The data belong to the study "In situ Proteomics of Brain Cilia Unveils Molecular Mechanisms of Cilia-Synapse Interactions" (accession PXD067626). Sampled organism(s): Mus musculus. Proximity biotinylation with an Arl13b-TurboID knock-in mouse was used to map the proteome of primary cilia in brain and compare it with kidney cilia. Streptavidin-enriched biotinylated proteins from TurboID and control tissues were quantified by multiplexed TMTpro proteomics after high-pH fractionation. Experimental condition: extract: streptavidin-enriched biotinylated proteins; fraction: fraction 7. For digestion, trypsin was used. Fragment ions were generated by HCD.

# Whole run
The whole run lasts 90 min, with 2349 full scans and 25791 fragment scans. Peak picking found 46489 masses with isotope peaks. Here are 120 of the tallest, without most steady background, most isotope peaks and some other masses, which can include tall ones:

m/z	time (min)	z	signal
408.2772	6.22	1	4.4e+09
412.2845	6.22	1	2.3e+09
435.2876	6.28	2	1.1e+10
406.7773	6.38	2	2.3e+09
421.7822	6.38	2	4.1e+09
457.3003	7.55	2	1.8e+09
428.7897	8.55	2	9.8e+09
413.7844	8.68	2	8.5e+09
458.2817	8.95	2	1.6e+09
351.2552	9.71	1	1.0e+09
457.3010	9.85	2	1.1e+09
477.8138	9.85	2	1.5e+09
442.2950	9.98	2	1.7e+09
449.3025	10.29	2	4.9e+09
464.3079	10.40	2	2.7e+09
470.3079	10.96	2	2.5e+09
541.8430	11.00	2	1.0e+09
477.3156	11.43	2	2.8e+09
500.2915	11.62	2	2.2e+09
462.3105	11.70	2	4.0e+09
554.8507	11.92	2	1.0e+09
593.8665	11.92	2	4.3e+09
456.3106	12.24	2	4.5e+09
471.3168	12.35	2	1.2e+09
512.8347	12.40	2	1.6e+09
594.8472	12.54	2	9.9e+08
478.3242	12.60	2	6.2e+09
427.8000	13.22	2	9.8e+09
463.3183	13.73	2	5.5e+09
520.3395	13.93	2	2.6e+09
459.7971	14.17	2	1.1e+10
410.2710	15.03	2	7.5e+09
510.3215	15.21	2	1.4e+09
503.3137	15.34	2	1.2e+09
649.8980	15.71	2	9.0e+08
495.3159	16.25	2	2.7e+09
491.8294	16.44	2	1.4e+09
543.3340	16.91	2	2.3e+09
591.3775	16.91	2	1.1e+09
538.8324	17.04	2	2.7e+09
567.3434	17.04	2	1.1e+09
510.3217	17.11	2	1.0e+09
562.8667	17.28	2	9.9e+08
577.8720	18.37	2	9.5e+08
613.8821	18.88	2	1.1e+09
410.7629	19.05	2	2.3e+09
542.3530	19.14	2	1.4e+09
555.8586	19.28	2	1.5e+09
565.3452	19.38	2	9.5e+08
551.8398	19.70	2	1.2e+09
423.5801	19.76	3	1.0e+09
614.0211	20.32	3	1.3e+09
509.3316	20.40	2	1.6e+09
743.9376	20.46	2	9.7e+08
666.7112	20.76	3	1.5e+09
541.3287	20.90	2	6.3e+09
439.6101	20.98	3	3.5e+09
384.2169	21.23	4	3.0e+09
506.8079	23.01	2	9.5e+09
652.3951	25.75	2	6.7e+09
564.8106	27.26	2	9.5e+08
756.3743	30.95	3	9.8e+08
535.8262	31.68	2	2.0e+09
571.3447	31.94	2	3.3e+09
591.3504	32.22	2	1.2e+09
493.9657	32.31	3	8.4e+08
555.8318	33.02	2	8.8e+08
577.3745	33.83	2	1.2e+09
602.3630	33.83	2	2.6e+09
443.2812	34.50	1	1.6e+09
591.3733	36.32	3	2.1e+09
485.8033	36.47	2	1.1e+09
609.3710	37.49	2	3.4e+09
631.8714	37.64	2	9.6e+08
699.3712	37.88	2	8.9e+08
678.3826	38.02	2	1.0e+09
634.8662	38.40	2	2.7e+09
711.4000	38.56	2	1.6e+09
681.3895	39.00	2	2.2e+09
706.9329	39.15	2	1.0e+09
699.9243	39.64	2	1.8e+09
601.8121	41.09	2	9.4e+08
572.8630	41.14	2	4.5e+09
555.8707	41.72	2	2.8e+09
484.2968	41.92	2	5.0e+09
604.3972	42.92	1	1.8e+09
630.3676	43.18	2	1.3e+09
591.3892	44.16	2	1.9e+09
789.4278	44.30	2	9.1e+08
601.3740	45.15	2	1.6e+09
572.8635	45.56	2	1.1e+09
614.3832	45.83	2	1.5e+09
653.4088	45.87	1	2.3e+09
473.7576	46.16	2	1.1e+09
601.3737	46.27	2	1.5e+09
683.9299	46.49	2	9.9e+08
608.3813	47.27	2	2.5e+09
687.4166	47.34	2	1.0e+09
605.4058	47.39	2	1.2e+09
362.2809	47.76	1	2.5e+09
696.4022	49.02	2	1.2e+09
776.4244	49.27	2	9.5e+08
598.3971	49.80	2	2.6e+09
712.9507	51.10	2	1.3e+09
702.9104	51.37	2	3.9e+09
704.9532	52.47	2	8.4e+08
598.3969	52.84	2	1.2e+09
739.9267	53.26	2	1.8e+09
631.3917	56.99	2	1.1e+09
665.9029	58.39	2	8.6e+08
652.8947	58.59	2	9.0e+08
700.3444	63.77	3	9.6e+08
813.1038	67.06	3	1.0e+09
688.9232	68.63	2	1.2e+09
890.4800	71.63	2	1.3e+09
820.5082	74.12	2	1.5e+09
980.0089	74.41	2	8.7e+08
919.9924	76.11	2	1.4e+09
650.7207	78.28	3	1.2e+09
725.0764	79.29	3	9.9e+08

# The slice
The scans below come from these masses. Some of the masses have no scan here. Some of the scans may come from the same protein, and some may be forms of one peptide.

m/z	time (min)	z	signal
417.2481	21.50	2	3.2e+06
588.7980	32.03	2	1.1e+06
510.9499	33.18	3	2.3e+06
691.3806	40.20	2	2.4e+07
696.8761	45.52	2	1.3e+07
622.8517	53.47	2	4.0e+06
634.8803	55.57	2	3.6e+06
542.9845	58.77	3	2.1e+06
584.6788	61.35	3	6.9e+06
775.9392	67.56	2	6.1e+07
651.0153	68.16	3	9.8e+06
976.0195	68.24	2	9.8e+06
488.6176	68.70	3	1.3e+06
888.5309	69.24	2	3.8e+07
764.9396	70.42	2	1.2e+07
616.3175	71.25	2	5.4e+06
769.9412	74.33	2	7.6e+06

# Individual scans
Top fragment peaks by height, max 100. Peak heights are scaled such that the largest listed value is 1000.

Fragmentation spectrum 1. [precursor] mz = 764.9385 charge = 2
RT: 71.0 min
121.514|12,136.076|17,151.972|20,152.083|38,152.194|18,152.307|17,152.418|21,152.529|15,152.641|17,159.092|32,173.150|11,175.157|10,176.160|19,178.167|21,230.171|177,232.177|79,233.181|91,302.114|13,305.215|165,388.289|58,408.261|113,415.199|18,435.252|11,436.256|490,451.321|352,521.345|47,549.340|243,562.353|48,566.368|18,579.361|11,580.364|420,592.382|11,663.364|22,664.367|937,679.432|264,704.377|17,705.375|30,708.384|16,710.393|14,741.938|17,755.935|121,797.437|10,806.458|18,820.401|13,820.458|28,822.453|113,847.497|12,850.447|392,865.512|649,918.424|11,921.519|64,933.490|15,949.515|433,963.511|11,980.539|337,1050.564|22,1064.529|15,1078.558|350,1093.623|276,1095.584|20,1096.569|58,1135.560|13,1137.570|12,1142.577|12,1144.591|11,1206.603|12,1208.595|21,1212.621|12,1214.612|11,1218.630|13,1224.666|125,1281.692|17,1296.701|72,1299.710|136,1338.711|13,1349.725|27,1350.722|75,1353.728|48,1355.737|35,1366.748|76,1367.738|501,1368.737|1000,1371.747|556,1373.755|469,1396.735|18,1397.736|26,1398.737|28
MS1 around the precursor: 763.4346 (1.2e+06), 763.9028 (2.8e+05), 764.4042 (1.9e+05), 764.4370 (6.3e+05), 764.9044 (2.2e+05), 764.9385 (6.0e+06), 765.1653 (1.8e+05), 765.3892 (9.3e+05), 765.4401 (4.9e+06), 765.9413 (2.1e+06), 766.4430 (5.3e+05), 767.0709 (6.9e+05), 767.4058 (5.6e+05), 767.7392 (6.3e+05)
Best match: (+304.21)-MIDWVEK(+304.21)
Certainty: near certain
Next best: none found
Source protein: ATP synthase peripheral stalk subunit b, mitochondrial (Atp5pb, Q9CQQ7)
Peak identities: imm(W) 159.09, int. DW 302.11, tag ion 305.22, a1 408.26, int. IDW 415.20, b1 436.26, y1 451.32, a2 521.35, b2 549.34, y2-H2O 562.35, y2 580.36, b3 664.37, y3 679.43, p-H2O^2+ 755.94, a4 822.45, y4-H2O 847.50, b4 850.45, y4 865.51, a5 921.52, b5 949.52, y5-NH3 963.51, y5 980.54, a6 1050.56, b6 1078.56, y6 1093.62

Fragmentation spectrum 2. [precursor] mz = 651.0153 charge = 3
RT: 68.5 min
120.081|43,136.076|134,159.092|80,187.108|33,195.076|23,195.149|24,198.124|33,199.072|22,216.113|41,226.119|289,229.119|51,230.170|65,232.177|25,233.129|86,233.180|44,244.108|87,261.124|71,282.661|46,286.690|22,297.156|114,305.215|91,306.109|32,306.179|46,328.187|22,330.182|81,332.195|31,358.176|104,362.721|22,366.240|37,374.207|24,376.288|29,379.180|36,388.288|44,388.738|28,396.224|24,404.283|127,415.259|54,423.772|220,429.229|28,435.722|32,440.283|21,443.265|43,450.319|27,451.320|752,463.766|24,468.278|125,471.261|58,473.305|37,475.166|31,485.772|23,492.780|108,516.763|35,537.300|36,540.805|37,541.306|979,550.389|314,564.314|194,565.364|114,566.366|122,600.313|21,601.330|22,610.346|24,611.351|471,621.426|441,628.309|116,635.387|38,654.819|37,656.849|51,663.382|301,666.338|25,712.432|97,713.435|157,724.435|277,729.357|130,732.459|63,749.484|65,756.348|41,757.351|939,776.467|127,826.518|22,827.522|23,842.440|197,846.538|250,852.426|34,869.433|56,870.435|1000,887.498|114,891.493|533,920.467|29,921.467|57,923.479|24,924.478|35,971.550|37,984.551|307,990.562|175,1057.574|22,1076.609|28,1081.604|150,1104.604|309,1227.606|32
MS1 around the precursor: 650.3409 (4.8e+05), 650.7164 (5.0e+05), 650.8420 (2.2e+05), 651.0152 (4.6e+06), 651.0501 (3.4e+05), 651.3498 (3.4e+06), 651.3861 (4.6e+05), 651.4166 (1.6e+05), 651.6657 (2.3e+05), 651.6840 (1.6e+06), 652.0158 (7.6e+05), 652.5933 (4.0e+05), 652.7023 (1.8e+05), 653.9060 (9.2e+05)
Best match: (+304.21)-YC(+57.02)ELPPYLC(+57.02)K(+304.21)
Certainty: near certain
Next best: none found
Source protein: Lysophospholipase D GDPD1 (Gdpd1, Q9CRY7)
Peak identities: imm(Y) 136.08, int. PY-CO 233.13, int. PY 261.12, tag ion 305.22, y2^2+ 306.18, int. PPY 358.18, y3^2+ 362.72, int. PYL 374.21, a1 440.28, y1 451.32, b1 468.28, int. LPPY 471.26, y5^2+ 492.78, y6^2+ 541.31, a2 600.31, y2 611.35, b2 628.31, y3 724.44, a3 729.36, b3 757.35, a4 842.44, b4-H2O 852.43, b4 870.44, y4 887.50, y5 984.55, y6 1081.60, b7 1227.61

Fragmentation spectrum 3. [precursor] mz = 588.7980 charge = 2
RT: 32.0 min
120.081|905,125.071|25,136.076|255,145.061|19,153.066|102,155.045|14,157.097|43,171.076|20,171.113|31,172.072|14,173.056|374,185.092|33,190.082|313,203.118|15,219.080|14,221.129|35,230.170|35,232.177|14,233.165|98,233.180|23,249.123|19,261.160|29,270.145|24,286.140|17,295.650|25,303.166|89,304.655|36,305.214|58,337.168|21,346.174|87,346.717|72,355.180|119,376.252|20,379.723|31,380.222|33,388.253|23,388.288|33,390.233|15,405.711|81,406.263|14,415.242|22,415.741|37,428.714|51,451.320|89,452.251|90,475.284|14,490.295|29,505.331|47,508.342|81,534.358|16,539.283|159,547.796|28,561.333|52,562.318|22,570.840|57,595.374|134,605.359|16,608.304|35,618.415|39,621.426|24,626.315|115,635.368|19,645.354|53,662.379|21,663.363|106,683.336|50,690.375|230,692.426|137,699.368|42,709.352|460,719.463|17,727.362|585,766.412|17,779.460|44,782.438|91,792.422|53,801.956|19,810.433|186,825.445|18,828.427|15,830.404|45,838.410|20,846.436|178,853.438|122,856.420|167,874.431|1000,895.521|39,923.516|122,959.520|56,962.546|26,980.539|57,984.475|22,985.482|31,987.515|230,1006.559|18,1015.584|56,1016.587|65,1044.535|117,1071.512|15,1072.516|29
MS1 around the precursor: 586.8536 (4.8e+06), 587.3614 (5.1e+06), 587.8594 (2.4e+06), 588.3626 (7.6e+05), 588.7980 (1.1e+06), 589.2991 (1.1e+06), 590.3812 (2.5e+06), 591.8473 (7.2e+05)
Best match: (+304.21)-M(+15.99)SSTFIGN
Certainty: near certain
Next best: none found
Source protein: Tubulin beta-3 chain (Tubb3, Q9ERD7)
Peak identities: imm(F) 120.08, int. IG 171.11, y2-H2O 172.07, y2-NH3 173.06, y2 190.08, int. TF-CO 221.13, int. FI-CO 233.17, int. TF 249.12, int. FI 261.16, y3-NH3 286.14, y3 303.17, tag ion 305.21, b1 452.25, b2-CH4SO 475.28, b2 539.28, b3-CH4SO 562.32, b3-H2O 608.30, b3 626.32, b4-CH4SO 663.36, a4 699.37, b4-H2O 709.35, b4 727.36, b5-CH4SO 810.43, a5 846.44, b5-H2O 856.42, b5 874.43, b6-CH4SO 923.52, a6 959.52, b7-CH4SO 980.54, b6 987.52, b7 1044.54

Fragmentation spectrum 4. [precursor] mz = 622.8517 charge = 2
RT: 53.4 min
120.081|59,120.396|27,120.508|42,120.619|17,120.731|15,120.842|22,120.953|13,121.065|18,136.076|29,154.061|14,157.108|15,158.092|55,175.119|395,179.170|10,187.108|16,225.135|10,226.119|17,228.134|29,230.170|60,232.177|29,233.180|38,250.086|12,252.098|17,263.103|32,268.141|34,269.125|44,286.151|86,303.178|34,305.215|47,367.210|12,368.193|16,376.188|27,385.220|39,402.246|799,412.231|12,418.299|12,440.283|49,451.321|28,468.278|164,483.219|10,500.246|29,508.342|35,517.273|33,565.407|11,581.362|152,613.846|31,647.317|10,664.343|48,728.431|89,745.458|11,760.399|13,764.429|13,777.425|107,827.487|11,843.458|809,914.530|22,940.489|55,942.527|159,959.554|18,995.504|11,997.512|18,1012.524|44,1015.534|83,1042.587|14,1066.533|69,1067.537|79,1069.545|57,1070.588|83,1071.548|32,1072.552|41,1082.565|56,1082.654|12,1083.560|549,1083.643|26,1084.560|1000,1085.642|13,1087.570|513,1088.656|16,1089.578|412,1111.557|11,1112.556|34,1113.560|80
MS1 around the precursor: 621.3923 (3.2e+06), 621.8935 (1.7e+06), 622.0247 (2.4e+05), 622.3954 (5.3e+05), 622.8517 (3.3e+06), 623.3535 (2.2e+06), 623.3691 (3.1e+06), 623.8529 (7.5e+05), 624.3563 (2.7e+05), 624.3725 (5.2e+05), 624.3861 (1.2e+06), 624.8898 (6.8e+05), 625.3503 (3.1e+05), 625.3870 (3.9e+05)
Best match: (+304.21)-YLFDVQR
Certainty: near certain
Next best: none found
Source protein: ATP synthase peripheral stalk subunit b, mitochondrial (Atp5pb, Q9CQQ7)
Peak identities: imm(F) 120.08, imm(Y) 136.08, y1-H2O 157.11, y1-NH3 158.09, y1 175.12, int. VQ 228.13, int. FD 263.10, y2-NH3 286.15, y2 303.18, tag ion 305.22, int. LFD 376.19, y3-NH3 385.22, y3 402.25, a1 440.28, b1 468.28, y4-NH3 500.25, y4 517.27, b2 581.36, p-H2O^2+ 613.85, y5-NH3 647.32, y5 664.34, b3 728.43, y6-NH3 760.40, y6 777.43, b4 843.46, a5 914.53, b5 942.53, a6 1042.59, b6 1070.59

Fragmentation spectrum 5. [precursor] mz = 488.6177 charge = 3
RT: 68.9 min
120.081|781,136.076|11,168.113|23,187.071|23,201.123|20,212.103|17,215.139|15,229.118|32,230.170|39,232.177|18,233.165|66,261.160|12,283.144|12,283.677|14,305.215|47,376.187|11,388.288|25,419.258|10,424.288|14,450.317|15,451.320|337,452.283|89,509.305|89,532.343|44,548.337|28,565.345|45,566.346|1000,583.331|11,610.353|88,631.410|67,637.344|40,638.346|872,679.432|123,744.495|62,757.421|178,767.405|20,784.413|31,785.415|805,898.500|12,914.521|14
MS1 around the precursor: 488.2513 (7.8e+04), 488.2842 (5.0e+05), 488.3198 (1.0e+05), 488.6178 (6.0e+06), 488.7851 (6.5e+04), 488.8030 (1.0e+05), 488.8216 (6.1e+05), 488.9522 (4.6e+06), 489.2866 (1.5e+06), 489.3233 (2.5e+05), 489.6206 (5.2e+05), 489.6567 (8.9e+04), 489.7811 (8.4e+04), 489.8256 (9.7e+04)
Best match: (+304.21)-FGEFIDK(+304.21)
Certainty: near certain
Next best: none found
Source protein: ATP synthase peripheral stalk subunit b, mitochondrial (Atp5pb, Q9CQQ7)
Peak identities: imm(F) 120.08, int. GE 187.07, int. ID-CO 201.12, int. ID 229.12, int. FI-CO 233.17, int. FI 261.16, y2^2+ 283.68, tag ion 305.22, int. FID 376.19, a1 424.29, y1 451.32, b1 452.28, b2 509.31, y2-H2O 548.34, y2 566.35, a3 610.35, b3 638.35, y3 679.43, a4 757.42, b4-H2O 767.41, b4 785.42, b5 898.50

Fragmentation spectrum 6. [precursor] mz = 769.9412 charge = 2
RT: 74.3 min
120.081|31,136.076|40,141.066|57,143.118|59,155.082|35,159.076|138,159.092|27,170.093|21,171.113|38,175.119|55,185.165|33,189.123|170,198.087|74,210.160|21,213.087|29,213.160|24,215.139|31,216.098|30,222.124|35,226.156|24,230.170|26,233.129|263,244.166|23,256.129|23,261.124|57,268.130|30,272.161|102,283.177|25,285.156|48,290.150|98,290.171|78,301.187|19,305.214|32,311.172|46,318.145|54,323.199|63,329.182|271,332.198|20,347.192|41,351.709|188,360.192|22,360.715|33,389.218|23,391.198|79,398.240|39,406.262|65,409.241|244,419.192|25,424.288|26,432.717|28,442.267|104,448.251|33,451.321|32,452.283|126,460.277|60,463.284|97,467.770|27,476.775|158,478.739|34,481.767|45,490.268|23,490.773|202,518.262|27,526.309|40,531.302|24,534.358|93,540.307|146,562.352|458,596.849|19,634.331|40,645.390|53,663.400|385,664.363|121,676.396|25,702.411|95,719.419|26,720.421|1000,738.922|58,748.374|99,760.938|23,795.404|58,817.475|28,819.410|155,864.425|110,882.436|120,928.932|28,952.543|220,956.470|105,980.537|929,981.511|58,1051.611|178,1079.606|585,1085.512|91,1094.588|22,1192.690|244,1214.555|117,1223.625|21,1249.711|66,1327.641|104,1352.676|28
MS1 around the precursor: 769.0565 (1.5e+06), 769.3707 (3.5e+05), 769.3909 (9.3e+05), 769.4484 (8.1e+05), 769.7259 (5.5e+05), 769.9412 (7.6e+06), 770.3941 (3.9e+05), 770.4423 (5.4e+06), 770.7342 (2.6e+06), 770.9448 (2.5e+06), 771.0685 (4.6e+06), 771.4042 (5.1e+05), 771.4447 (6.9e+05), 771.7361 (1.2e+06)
Best match: (+304.21)-TGVTGPYVLGTGL
Certainty: near certain
Next best: none found
Source protein: ATP synthase peripheral stalk subunit b, mitochondrial (Atp5pb, Q9CQQ7)
Peak identities: imm(Y) 136.08, int. TG-H2O 141.07, int. GP 155.08, int. TG 159.08, y2-H2O 171.11, int. VL-CO 185.17, y2 189.12, int. GTG-H2O 198.09, int. VL 213.16, int. GTG 216.10, int. PY-CO 233.13, int. TGP 256.13, int. PY 261.12, y3-H2O 272.16, y3 290.17, tag ion 305.21, int. GPY 318.15, y4-H2O 329.18, y4 347.19, int. PYV 360.19, b1 406.26, int. TGPY 419.19, y5-H2O 442.27, y5 460.28, b2 463.28, a3 534.36, b3 562.35, b4-H2O 645.39, b4 663.40, b5-H2O 702.41, b5 720.42, p-H2O^2+ 760.94, b6 817.48, a7 952.54, b7 980.54, a8 1051.61, b8 1079.61, b9 1192.69, b10 1249.71

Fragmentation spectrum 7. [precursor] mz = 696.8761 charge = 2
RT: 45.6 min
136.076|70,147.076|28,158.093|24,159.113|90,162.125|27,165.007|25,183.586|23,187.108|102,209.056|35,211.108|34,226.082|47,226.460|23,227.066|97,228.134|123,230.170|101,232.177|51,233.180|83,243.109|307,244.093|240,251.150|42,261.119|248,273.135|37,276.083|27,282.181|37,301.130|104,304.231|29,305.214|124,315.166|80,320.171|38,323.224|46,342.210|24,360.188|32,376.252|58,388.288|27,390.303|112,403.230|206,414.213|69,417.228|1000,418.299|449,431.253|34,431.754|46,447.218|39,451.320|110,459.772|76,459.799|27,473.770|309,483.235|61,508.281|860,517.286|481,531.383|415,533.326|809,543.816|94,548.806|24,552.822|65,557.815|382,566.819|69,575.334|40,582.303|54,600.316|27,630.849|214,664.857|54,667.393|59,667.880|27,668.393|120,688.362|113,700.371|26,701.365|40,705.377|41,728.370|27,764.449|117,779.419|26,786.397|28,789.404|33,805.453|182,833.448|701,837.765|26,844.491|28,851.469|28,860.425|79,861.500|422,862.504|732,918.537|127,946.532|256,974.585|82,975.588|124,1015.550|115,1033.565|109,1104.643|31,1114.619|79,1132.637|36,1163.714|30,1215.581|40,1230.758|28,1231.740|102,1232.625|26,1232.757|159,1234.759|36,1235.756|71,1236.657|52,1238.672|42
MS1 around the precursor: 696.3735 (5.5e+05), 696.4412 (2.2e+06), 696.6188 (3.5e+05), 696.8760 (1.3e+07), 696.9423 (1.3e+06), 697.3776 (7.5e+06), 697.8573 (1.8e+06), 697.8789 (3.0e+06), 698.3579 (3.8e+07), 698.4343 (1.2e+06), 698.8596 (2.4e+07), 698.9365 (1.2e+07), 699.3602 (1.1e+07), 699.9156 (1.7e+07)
Best match: (+304.21)-LDYHISVQN
Certainty: near certain
Next best: none found
Source protein: ATP synthase peripheral stalk subunit b, mitochondrial (Atp5pb, Q9CQQ7)
Peak identities: imm(Y) 136.08, int. SV-CO 159.11, int. SV 187.11, int. VQ 228.13, y2-H2O 243.11, y2-NH3 244.09, int. HI 251.15, y2 261.12, int. YH-CO 273.14, int. YH 301.13, tag ion 305.21, int. SVQ 315.17, y3 360.19, a1 390.30, int. YHI 414.21, b4^2+ 417.23, b1 418.30, y4 447.22, b5^2+ 473.77, b6-H2O^2+ 508.28, b6^2+ 517.29, b2 533.33, b7-H2O^2+ 557.82, b7^2+ 566.82, b8^2+ 630.85, a3 668.39, p-NH3^2+ 688.36, a4 805.45, b4 833.45, y7 860.43, a5 918.54, b5 946.53, b6-H2O 1015.55, b6 1033.57, a7 1104.64, b7-H2O 1114.62, b7 1132.64

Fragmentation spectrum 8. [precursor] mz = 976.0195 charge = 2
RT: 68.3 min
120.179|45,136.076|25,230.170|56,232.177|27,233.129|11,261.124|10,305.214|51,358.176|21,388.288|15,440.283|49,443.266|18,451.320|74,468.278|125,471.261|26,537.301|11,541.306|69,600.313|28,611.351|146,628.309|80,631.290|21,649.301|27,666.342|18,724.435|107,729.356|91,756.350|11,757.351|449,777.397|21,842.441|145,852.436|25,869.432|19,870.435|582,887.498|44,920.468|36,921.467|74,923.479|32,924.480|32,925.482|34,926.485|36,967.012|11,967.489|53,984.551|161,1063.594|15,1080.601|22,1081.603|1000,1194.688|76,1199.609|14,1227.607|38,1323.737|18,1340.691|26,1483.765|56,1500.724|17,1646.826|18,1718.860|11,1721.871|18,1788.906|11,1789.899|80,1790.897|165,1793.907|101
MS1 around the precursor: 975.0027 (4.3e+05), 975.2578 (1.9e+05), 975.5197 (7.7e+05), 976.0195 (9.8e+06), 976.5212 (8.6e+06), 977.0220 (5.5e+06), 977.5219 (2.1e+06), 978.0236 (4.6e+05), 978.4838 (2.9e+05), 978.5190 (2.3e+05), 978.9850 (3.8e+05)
The same neutral mass as scan 2, in a different charge state and at about the same time. Recurring here: that scan's b7, y1, y2, y3, y4, y5, y6 and y6^2+.
Best match: (+304.21)-YC(+57.02)ELPPYLC(+57.02)K(+304.21)
Certainty: near certain
Next best: none found
Source protein: Lysophospholipase D GDPD1 (Gdpd1, Q9CRY7)
Peak identities: imm(Y) 136.08, int. PY-CO 233.13, int. PY 261.12, tag ion 305.21, int. PPY 358.18, a1 440.28, y1 451.32, b1 468.28, int. LPPY 471.26, y6^2+ 541.31, a2 600.31, y2 611.35, b2 628.31, int. PPYLC(+57.02) 631.29, y3 724.44, a3 729.36, b3 757.35, a4 842.44, b4 870.44, y4 887.50, p-H2O^2+ 967.01, b5 967.49, y5 984.55, y6 1081.60, y7 1194.69, a7 1199.61, b7 1227.61, y8 1323.74, b8 1340.69, y9 1483.77, b9 1500.72

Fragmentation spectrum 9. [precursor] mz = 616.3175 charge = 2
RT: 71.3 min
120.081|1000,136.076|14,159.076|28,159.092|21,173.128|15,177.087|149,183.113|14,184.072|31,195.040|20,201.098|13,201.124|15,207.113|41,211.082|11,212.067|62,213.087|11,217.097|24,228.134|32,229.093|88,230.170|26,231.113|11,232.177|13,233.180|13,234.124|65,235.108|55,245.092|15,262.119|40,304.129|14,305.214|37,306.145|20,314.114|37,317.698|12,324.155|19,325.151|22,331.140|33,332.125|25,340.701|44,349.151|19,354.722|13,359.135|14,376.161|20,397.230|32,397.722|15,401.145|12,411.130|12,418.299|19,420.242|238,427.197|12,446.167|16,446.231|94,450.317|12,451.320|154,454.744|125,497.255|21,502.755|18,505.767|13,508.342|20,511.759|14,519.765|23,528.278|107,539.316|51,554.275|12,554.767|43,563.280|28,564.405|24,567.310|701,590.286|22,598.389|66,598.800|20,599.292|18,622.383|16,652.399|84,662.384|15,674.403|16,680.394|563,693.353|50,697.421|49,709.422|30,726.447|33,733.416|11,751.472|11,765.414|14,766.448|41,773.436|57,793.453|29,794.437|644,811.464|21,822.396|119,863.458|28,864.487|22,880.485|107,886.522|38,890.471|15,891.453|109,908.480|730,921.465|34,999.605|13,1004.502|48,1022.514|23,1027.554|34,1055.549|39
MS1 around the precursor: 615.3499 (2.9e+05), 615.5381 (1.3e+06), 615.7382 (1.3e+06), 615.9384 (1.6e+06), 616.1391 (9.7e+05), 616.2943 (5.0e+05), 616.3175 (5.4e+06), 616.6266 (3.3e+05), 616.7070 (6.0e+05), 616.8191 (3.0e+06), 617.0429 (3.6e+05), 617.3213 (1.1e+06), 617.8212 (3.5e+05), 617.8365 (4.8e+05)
Best match: (+304.21)-DFLNNFSA
Certainty: very likely
Next best: none found
Source protein: Lysophospholipase D GDPD1 (Gdpd1, Q9CRY7)
Peak identities: imm(F) 120.08, y2-H2O 159.08, y2 177.09, int. NN-CO 201.10, int. FS-CO 207.11, int. FS-H2O 217.10, int. LN 228.13, int. NN 229.09, int. NF-CO 234.12, int. FS 235.11, int. NF 262.12, tag ion 305.21, y3-H2O 306.15, y3 324.16, int. NFS-H2O 331.14, int. NFS 349.15, int. NNF 376.16, b1 420.24, a2 539.32, b2 567.31, a3 652.40, b3-H2O 662.38, b3 680.39, b4 794.44, a5 880.49, b5-H2O 890.47, b5-NH3 891.45, b5 908.48, a6 1027.55, b6 1055.55

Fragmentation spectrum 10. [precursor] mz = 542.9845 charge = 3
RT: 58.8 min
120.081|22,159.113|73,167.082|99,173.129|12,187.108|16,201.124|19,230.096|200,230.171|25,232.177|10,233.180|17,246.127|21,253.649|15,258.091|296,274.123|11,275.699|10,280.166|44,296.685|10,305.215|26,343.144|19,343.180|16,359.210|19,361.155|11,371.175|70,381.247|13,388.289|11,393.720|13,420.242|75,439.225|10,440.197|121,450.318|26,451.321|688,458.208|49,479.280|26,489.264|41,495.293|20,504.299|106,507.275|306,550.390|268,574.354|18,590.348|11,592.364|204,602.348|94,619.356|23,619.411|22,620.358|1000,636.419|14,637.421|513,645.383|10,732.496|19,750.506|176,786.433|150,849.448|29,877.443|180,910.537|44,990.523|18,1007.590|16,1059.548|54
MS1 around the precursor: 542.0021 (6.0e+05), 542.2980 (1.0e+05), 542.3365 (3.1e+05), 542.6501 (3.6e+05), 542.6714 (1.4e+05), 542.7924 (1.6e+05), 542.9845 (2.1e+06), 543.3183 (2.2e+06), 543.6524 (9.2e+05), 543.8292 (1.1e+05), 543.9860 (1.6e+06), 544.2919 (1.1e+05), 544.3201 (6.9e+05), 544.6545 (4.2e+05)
Best match: (+304.21)-DSIPC(+57.02)LSVK(+304.21)
Certainty: near certain
Next best: none found
Source protein: Syntaxin-binding protein 5-like (Stxbp5l, Q5DQR4)
Peak identities: int. SV-CO 159.11, int. SI-CO 173.13, int. SV 187.11, int. SI 201.12, int. PC(+57.02)-CO 230.10, int. C(+57.02)L-CO 246.13, int. PC(+57.02) 258.09, int. C(+57.02)L 274.12, y2^2+ 275.70, tag ion 305.22, int. C(+57.02)LS-H2O 343.14, int. C(+57.02)LS 361.16, int. IPC(+57.02) 371.18, b1 420.24, y1 451.32, int. SIPC(+57.02) 458.21, a2 479.28, b2-H2O 489.26, y6-H2O^2+ 495.29, y6^2+ 504.30, b2 507.28, y2 550.39, a3 592.36, b3-H2O 602.35, y3-H2O 619.41, b3 620.36, y3 637.42, y4-H2O 732.50, y4 750.51, a5 849.45, b5 877.44, y5 910.54, b6 990.52, y6 1007.59, b7-H2O 1059.55

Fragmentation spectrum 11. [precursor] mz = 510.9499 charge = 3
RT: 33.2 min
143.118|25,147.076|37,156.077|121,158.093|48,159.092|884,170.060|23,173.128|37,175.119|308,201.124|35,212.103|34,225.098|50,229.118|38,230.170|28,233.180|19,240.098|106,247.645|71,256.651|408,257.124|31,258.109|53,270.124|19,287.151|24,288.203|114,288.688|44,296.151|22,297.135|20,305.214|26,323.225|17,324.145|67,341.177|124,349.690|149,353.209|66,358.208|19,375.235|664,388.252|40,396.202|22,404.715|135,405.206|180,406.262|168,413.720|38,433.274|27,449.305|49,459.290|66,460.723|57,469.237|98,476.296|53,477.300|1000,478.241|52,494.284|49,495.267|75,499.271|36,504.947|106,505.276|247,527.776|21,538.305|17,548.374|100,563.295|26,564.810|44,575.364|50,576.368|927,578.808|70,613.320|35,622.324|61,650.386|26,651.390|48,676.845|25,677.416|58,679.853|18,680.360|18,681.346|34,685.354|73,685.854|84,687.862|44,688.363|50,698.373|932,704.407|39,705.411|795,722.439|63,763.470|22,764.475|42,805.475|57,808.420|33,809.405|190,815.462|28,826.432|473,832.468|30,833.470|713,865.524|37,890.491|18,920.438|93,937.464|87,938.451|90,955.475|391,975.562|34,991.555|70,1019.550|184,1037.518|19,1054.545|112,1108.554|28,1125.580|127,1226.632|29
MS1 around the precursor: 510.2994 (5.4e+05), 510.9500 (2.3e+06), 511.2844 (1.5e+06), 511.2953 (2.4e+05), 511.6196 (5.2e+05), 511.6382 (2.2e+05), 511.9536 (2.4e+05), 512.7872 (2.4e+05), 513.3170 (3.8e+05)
Best match: (+304.21)-TAVEQWHSLR
Certainty: near certain
Next best: none found
Source protein: Synaptotagmin-17 (Syt17, Q920M7)
Peak identities: y1-NH3 158.09, imm(W) 159.09, int. SL-CO 173.13, y1 175.12, int. SL 201.12, int. HS 225.10, int. VE 229.12, int. EQ-H2O 240.10, y4-H2O^2+ 247.65, y4^2+ 256.65, int. EQ 258.11, y2 288.20, int. WH-CO 296.15, tag ion 305.21, int. WH 324.15, y5-NH3^2+ 341.18, y5^2+ 349.69, y3-NH3 358.21, y3 375.24, y6-H2O^2+ 404.72, y6-NH3^2+ 405.21, b1 406.26, y6^2+ 413.72, a2 449.31, b2-H2O 459.29, y7-H2O^2+ 469.24, b2 477.30, y7^2+ 478.24, y4-H2O 494.28, y4-NH3 495.27, p-H2O^3+ 504.95, p-NH3^3+ 505.28, y8^2+ 527.78, a3 548.37, y9^2+ 563.30, b3 576.37, b7^2+ 578.81, b8-H2O^2+ 613.32, b8^2+ 622.32, a4 677.42, y5-H2O 680.36, y5-NH3 681.35, y5 698.37, b4 705.41, a5 805.48, y6-H2O 808.42, y6-NH3 809.41, b5-H2O 815.46, y6 826.43, b5 833.47, y7-H2O 937.46, y7-NH3 938.45, y7 955.48, a6 991.56, b6 1019.55, y8-NH3 1037.52, y8 1054.55, y9-NH3 1108.55, y9 1125.58

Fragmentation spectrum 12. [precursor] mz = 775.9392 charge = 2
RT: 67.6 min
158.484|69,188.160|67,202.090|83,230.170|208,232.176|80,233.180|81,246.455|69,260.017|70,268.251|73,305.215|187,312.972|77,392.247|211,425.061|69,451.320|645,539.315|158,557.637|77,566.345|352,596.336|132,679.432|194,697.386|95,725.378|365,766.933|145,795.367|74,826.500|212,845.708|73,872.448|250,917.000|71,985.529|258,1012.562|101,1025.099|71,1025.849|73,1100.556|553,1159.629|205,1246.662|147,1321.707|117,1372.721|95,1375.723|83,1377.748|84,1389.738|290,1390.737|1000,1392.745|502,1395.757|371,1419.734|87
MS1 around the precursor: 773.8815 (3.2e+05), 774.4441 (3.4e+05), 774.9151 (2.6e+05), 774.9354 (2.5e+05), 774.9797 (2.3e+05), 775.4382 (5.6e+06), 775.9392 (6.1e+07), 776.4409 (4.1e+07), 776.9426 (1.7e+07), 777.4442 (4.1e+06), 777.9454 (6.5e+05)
Compared with scan 5, this peptide measures about 87.03 Da heavier. The peaks in common include scan 5's y1, y2 and y3. Moved by the same mass: scan 5's b1 to 539.32 (b2 here), b2 to 596.34 (b3 here), b3 to 725.38 (b4 here), b4 to 872.45 (b5 here), b5 to 985.53 (b6 here).
Best match: (+304.21)-SFGEFIDK(+304.21)
Certainty: near certain
Next best: none found
Source protein: ATP synthase peripheral stalk subunit b, mitochondrial (Atp5pb, Q9CQQ7)
Peak identities: tag ion 305.22, b1 392.25, y1 451.32, b2 539.32, y2 566.35, b3 596.34, y3 679.43, a4 697.39, b4 725.38, p-H2O^2+ 766.93, y4 826.50, b5 872.45, b6 985.53, y6 1012.56, b7 1100.56, y7 1159.63

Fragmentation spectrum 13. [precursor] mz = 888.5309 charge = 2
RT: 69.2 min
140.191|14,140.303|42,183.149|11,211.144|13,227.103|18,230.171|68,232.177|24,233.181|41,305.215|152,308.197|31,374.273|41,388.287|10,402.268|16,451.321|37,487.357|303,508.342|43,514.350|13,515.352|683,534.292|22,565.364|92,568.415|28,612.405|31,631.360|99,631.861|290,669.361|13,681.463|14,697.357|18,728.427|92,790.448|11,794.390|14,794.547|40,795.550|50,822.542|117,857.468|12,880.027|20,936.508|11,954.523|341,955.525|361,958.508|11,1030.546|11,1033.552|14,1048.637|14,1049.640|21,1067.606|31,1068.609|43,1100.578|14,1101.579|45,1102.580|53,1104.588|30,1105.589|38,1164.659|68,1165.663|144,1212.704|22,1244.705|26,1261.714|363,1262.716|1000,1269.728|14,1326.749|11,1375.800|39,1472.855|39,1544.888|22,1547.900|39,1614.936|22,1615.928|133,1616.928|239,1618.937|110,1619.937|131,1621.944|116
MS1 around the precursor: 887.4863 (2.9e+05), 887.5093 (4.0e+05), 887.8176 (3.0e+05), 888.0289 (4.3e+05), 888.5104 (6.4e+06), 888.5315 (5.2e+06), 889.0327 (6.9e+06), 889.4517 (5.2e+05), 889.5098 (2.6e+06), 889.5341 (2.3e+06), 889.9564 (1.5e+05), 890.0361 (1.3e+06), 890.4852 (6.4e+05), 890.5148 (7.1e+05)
Best match: (+304.21)-PLPPLPEYGGK(+304.21)
Certainty: near certain
Next best: none found
Source protein: ATP synthase peripheral stalk subunit b, mitochondrial (Atp5pb, Q9CQQ7)
Peak identities: int. LP-CO 183.15, int. LP 211.14, int. PE 227.10, tag ion 305.22, int. LPP 308.20, a1 374.27, b1 402.27, y1 451.32, a2 487.36, y2 508.34, b2 515.35, int. PPLPE 534.29, y3 565.36, b3 612.41, y9^2+ 631.36, int. PPLPEY 697.36, y4 728.43, a5 794.55, b5 822.54, y5 857.47, p-NH3^2+ 880.03, y6-H2O 936.51, y6 954.52, y6 M+1 955.53, b7 1048.64, y7 1067.61, y8 1164.66, y9 1261.71

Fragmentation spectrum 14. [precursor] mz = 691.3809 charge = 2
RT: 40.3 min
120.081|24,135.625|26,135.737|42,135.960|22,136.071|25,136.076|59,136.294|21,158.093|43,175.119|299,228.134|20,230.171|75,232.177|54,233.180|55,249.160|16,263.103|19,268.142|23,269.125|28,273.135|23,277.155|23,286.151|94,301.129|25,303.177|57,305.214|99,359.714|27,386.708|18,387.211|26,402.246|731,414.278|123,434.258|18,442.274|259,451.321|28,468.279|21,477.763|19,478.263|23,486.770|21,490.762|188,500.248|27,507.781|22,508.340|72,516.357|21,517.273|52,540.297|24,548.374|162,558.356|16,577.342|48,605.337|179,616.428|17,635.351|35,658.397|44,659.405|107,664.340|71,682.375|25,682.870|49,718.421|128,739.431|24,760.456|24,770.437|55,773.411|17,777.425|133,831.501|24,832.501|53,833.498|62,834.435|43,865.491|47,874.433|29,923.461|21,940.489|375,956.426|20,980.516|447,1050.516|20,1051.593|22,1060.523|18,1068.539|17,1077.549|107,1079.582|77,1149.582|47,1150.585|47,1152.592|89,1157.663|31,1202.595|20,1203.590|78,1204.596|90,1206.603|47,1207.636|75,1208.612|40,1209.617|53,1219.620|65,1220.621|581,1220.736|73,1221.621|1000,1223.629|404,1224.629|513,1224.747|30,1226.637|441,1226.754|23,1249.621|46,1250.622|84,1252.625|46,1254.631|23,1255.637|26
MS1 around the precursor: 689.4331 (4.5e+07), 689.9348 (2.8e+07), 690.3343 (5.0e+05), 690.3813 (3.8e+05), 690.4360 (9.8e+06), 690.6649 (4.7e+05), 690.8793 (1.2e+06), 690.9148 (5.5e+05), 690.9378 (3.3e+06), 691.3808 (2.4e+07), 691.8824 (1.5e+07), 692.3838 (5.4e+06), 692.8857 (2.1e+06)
Relative to scan 4, this peptide measures about 137.06 Da heavier. The peaks in common include that scan's y1, y2, y3, y4, y5 and y6. Moved by the same mass: scan 4's b1 to 605.34 (b2 here), b2 to 718.42 (b3 here), b3 to 865.49 (b4 here), b4 to 980.52 (b5 here), b5 to 1079.58 (b6 here).
Best match: (+304.21)-HYLFDVQR
Certainty: near certain
Next best: none found
Source protein: ATP synthase peripheral stalk subunit b, mitochondrial (Atp5pb, Q9CQQ7)
Peak identities: imm(F) 120.08, imm(Y) 136.08, y1-NH3 158.09, y1 175.12, y2-NH3 286.15, y2 303.18, tag ion 305.21, y3 402.25, a1 414.28, b1 442.27, b5^2+ 490.76, y4-NH3 500.25, y4 517.27, b6^2+ 540.30, a2 577.34, b2 605.34, y5 664.34, p-H2O^2+ 682.38, p-NH3^2+ 682.87, b3 718.42, y6 777.43, b4 865.49, y7-NH3 923.46, y7 940.49, b5 980.52, a6 1051.59, b6 1079.58, b7 1207.64

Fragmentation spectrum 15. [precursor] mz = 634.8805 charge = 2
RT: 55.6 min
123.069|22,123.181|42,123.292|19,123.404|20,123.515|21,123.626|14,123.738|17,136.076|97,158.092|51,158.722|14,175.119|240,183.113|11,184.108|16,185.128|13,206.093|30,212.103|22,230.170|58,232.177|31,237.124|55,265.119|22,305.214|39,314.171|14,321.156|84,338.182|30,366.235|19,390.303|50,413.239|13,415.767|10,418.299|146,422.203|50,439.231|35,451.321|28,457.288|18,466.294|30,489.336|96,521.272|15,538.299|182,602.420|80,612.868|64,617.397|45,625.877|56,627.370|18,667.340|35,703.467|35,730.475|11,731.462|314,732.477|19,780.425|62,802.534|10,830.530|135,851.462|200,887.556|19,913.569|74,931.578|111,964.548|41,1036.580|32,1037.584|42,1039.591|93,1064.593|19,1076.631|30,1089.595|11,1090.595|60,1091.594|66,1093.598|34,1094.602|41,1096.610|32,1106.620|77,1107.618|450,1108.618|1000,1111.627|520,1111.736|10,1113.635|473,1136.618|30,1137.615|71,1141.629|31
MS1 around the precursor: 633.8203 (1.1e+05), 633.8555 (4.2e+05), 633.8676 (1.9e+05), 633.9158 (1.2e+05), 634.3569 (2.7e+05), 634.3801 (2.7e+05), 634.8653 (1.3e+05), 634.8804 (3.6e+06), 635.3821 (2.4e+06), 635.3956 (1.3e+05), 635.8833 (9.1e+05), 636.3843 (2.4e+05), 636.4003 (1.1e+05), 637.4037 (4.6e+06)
Best match: (+304.21)-LALEVTYR
Certainty: near certain
Next best: none found
Source protein: ATP synthase peripheral stalk subunit b, mitochondrial (Atp5pb, Q9CQQ7)
Peak identities: imm(Y) 136.08, y1-NH3 158.09, y1 175.12, tag ion 305.21, int. ALE 314.17, y2-NH3 321.16, y2 338.18, a1 390.30, int. ALEV 413.24, b1 418.30, y3-NH3 422.20, y3 439.23, b2 489.34, y4-NH3 521.27, y4 538.30, b3 602.42, p-H2O^2+ 625.88, y5 667.34, a4 703.47, b4 731.46, y6 780.43, a5 802.53, b5 830.53, y7 851.46, b6-H2O 913.57, b6 931.58, b7-H2O 1076.63

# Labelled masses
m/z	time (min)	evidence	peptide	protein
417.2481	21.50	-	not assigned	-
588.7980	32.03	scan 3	(+304.21)-M(+15.99)SSTFIGN	Tubb3
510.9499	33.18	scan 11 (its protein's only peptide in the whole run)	(+304.21)-TAVEQWHSLR	Syt17 (rests on one peptide)
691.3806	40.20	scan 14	(+304.21)-HYLFDVQR	Atp5pb
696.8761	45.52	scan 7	(+304.21)-LDYHISVQN	Atp5pb
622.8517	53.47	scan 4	(+304.21)-YLFDVQR	Atp5pb
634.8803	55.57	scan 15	(+304.21)-LALEVTYR	Atp5pb
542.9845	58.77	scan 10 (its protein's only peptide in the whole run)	(+304.21)-DSIPC(+57.02)LSVK(+304.21)	Stxbp5l (rests on one peptide)
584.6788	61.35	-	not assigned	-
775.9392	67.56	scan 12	(+304.21)-SFGEFIDK(+304.21)	Atp5pb
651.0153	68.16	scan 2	(+304.21)-YC(+57.02)ELPPYLC(+57.02)K(+304.21)	Gdpd1
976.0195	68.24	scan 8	(+304.21)-YC(+57.02)ELPPYLC(+57.02)K(+304.21)	Gdpd1
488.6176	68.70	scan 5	(+304.21)-FGEFIDK(+304.21)	Atp5pb
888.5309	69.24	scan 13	(+304.21)-PLPPLPEYGGK(+304.21)	Atp5pb
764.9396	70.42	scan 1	(+304.21)-MIDWVEK(+304.21)	Atp5pb
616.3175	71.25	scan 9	(+304.21)-DFLNNFSA	Gdpd1
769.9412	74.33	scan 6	(+304.21)-TGVTGPYVLGTGL	Atp5pb

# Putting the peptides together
- Scans 1, 4, 5, 6, 7, 12, 13, 14 and 15: 9 peptides of ATP synthase peripheral stalk subunit b, mitochondrial (Atp5pb, Q9CQQ7). These scans cover residues 43-53, 71-83, 119-126, 164-171, 176-183, 197-205 and 215-221 of its 256 residues.
- Scans 2, 8 and 9: 2 peptides of Lysophospholipase D GDPD1 (Gdpd1, Q9CRY7). These scans cover residues 106-115 and 307-314 of its 314 residues.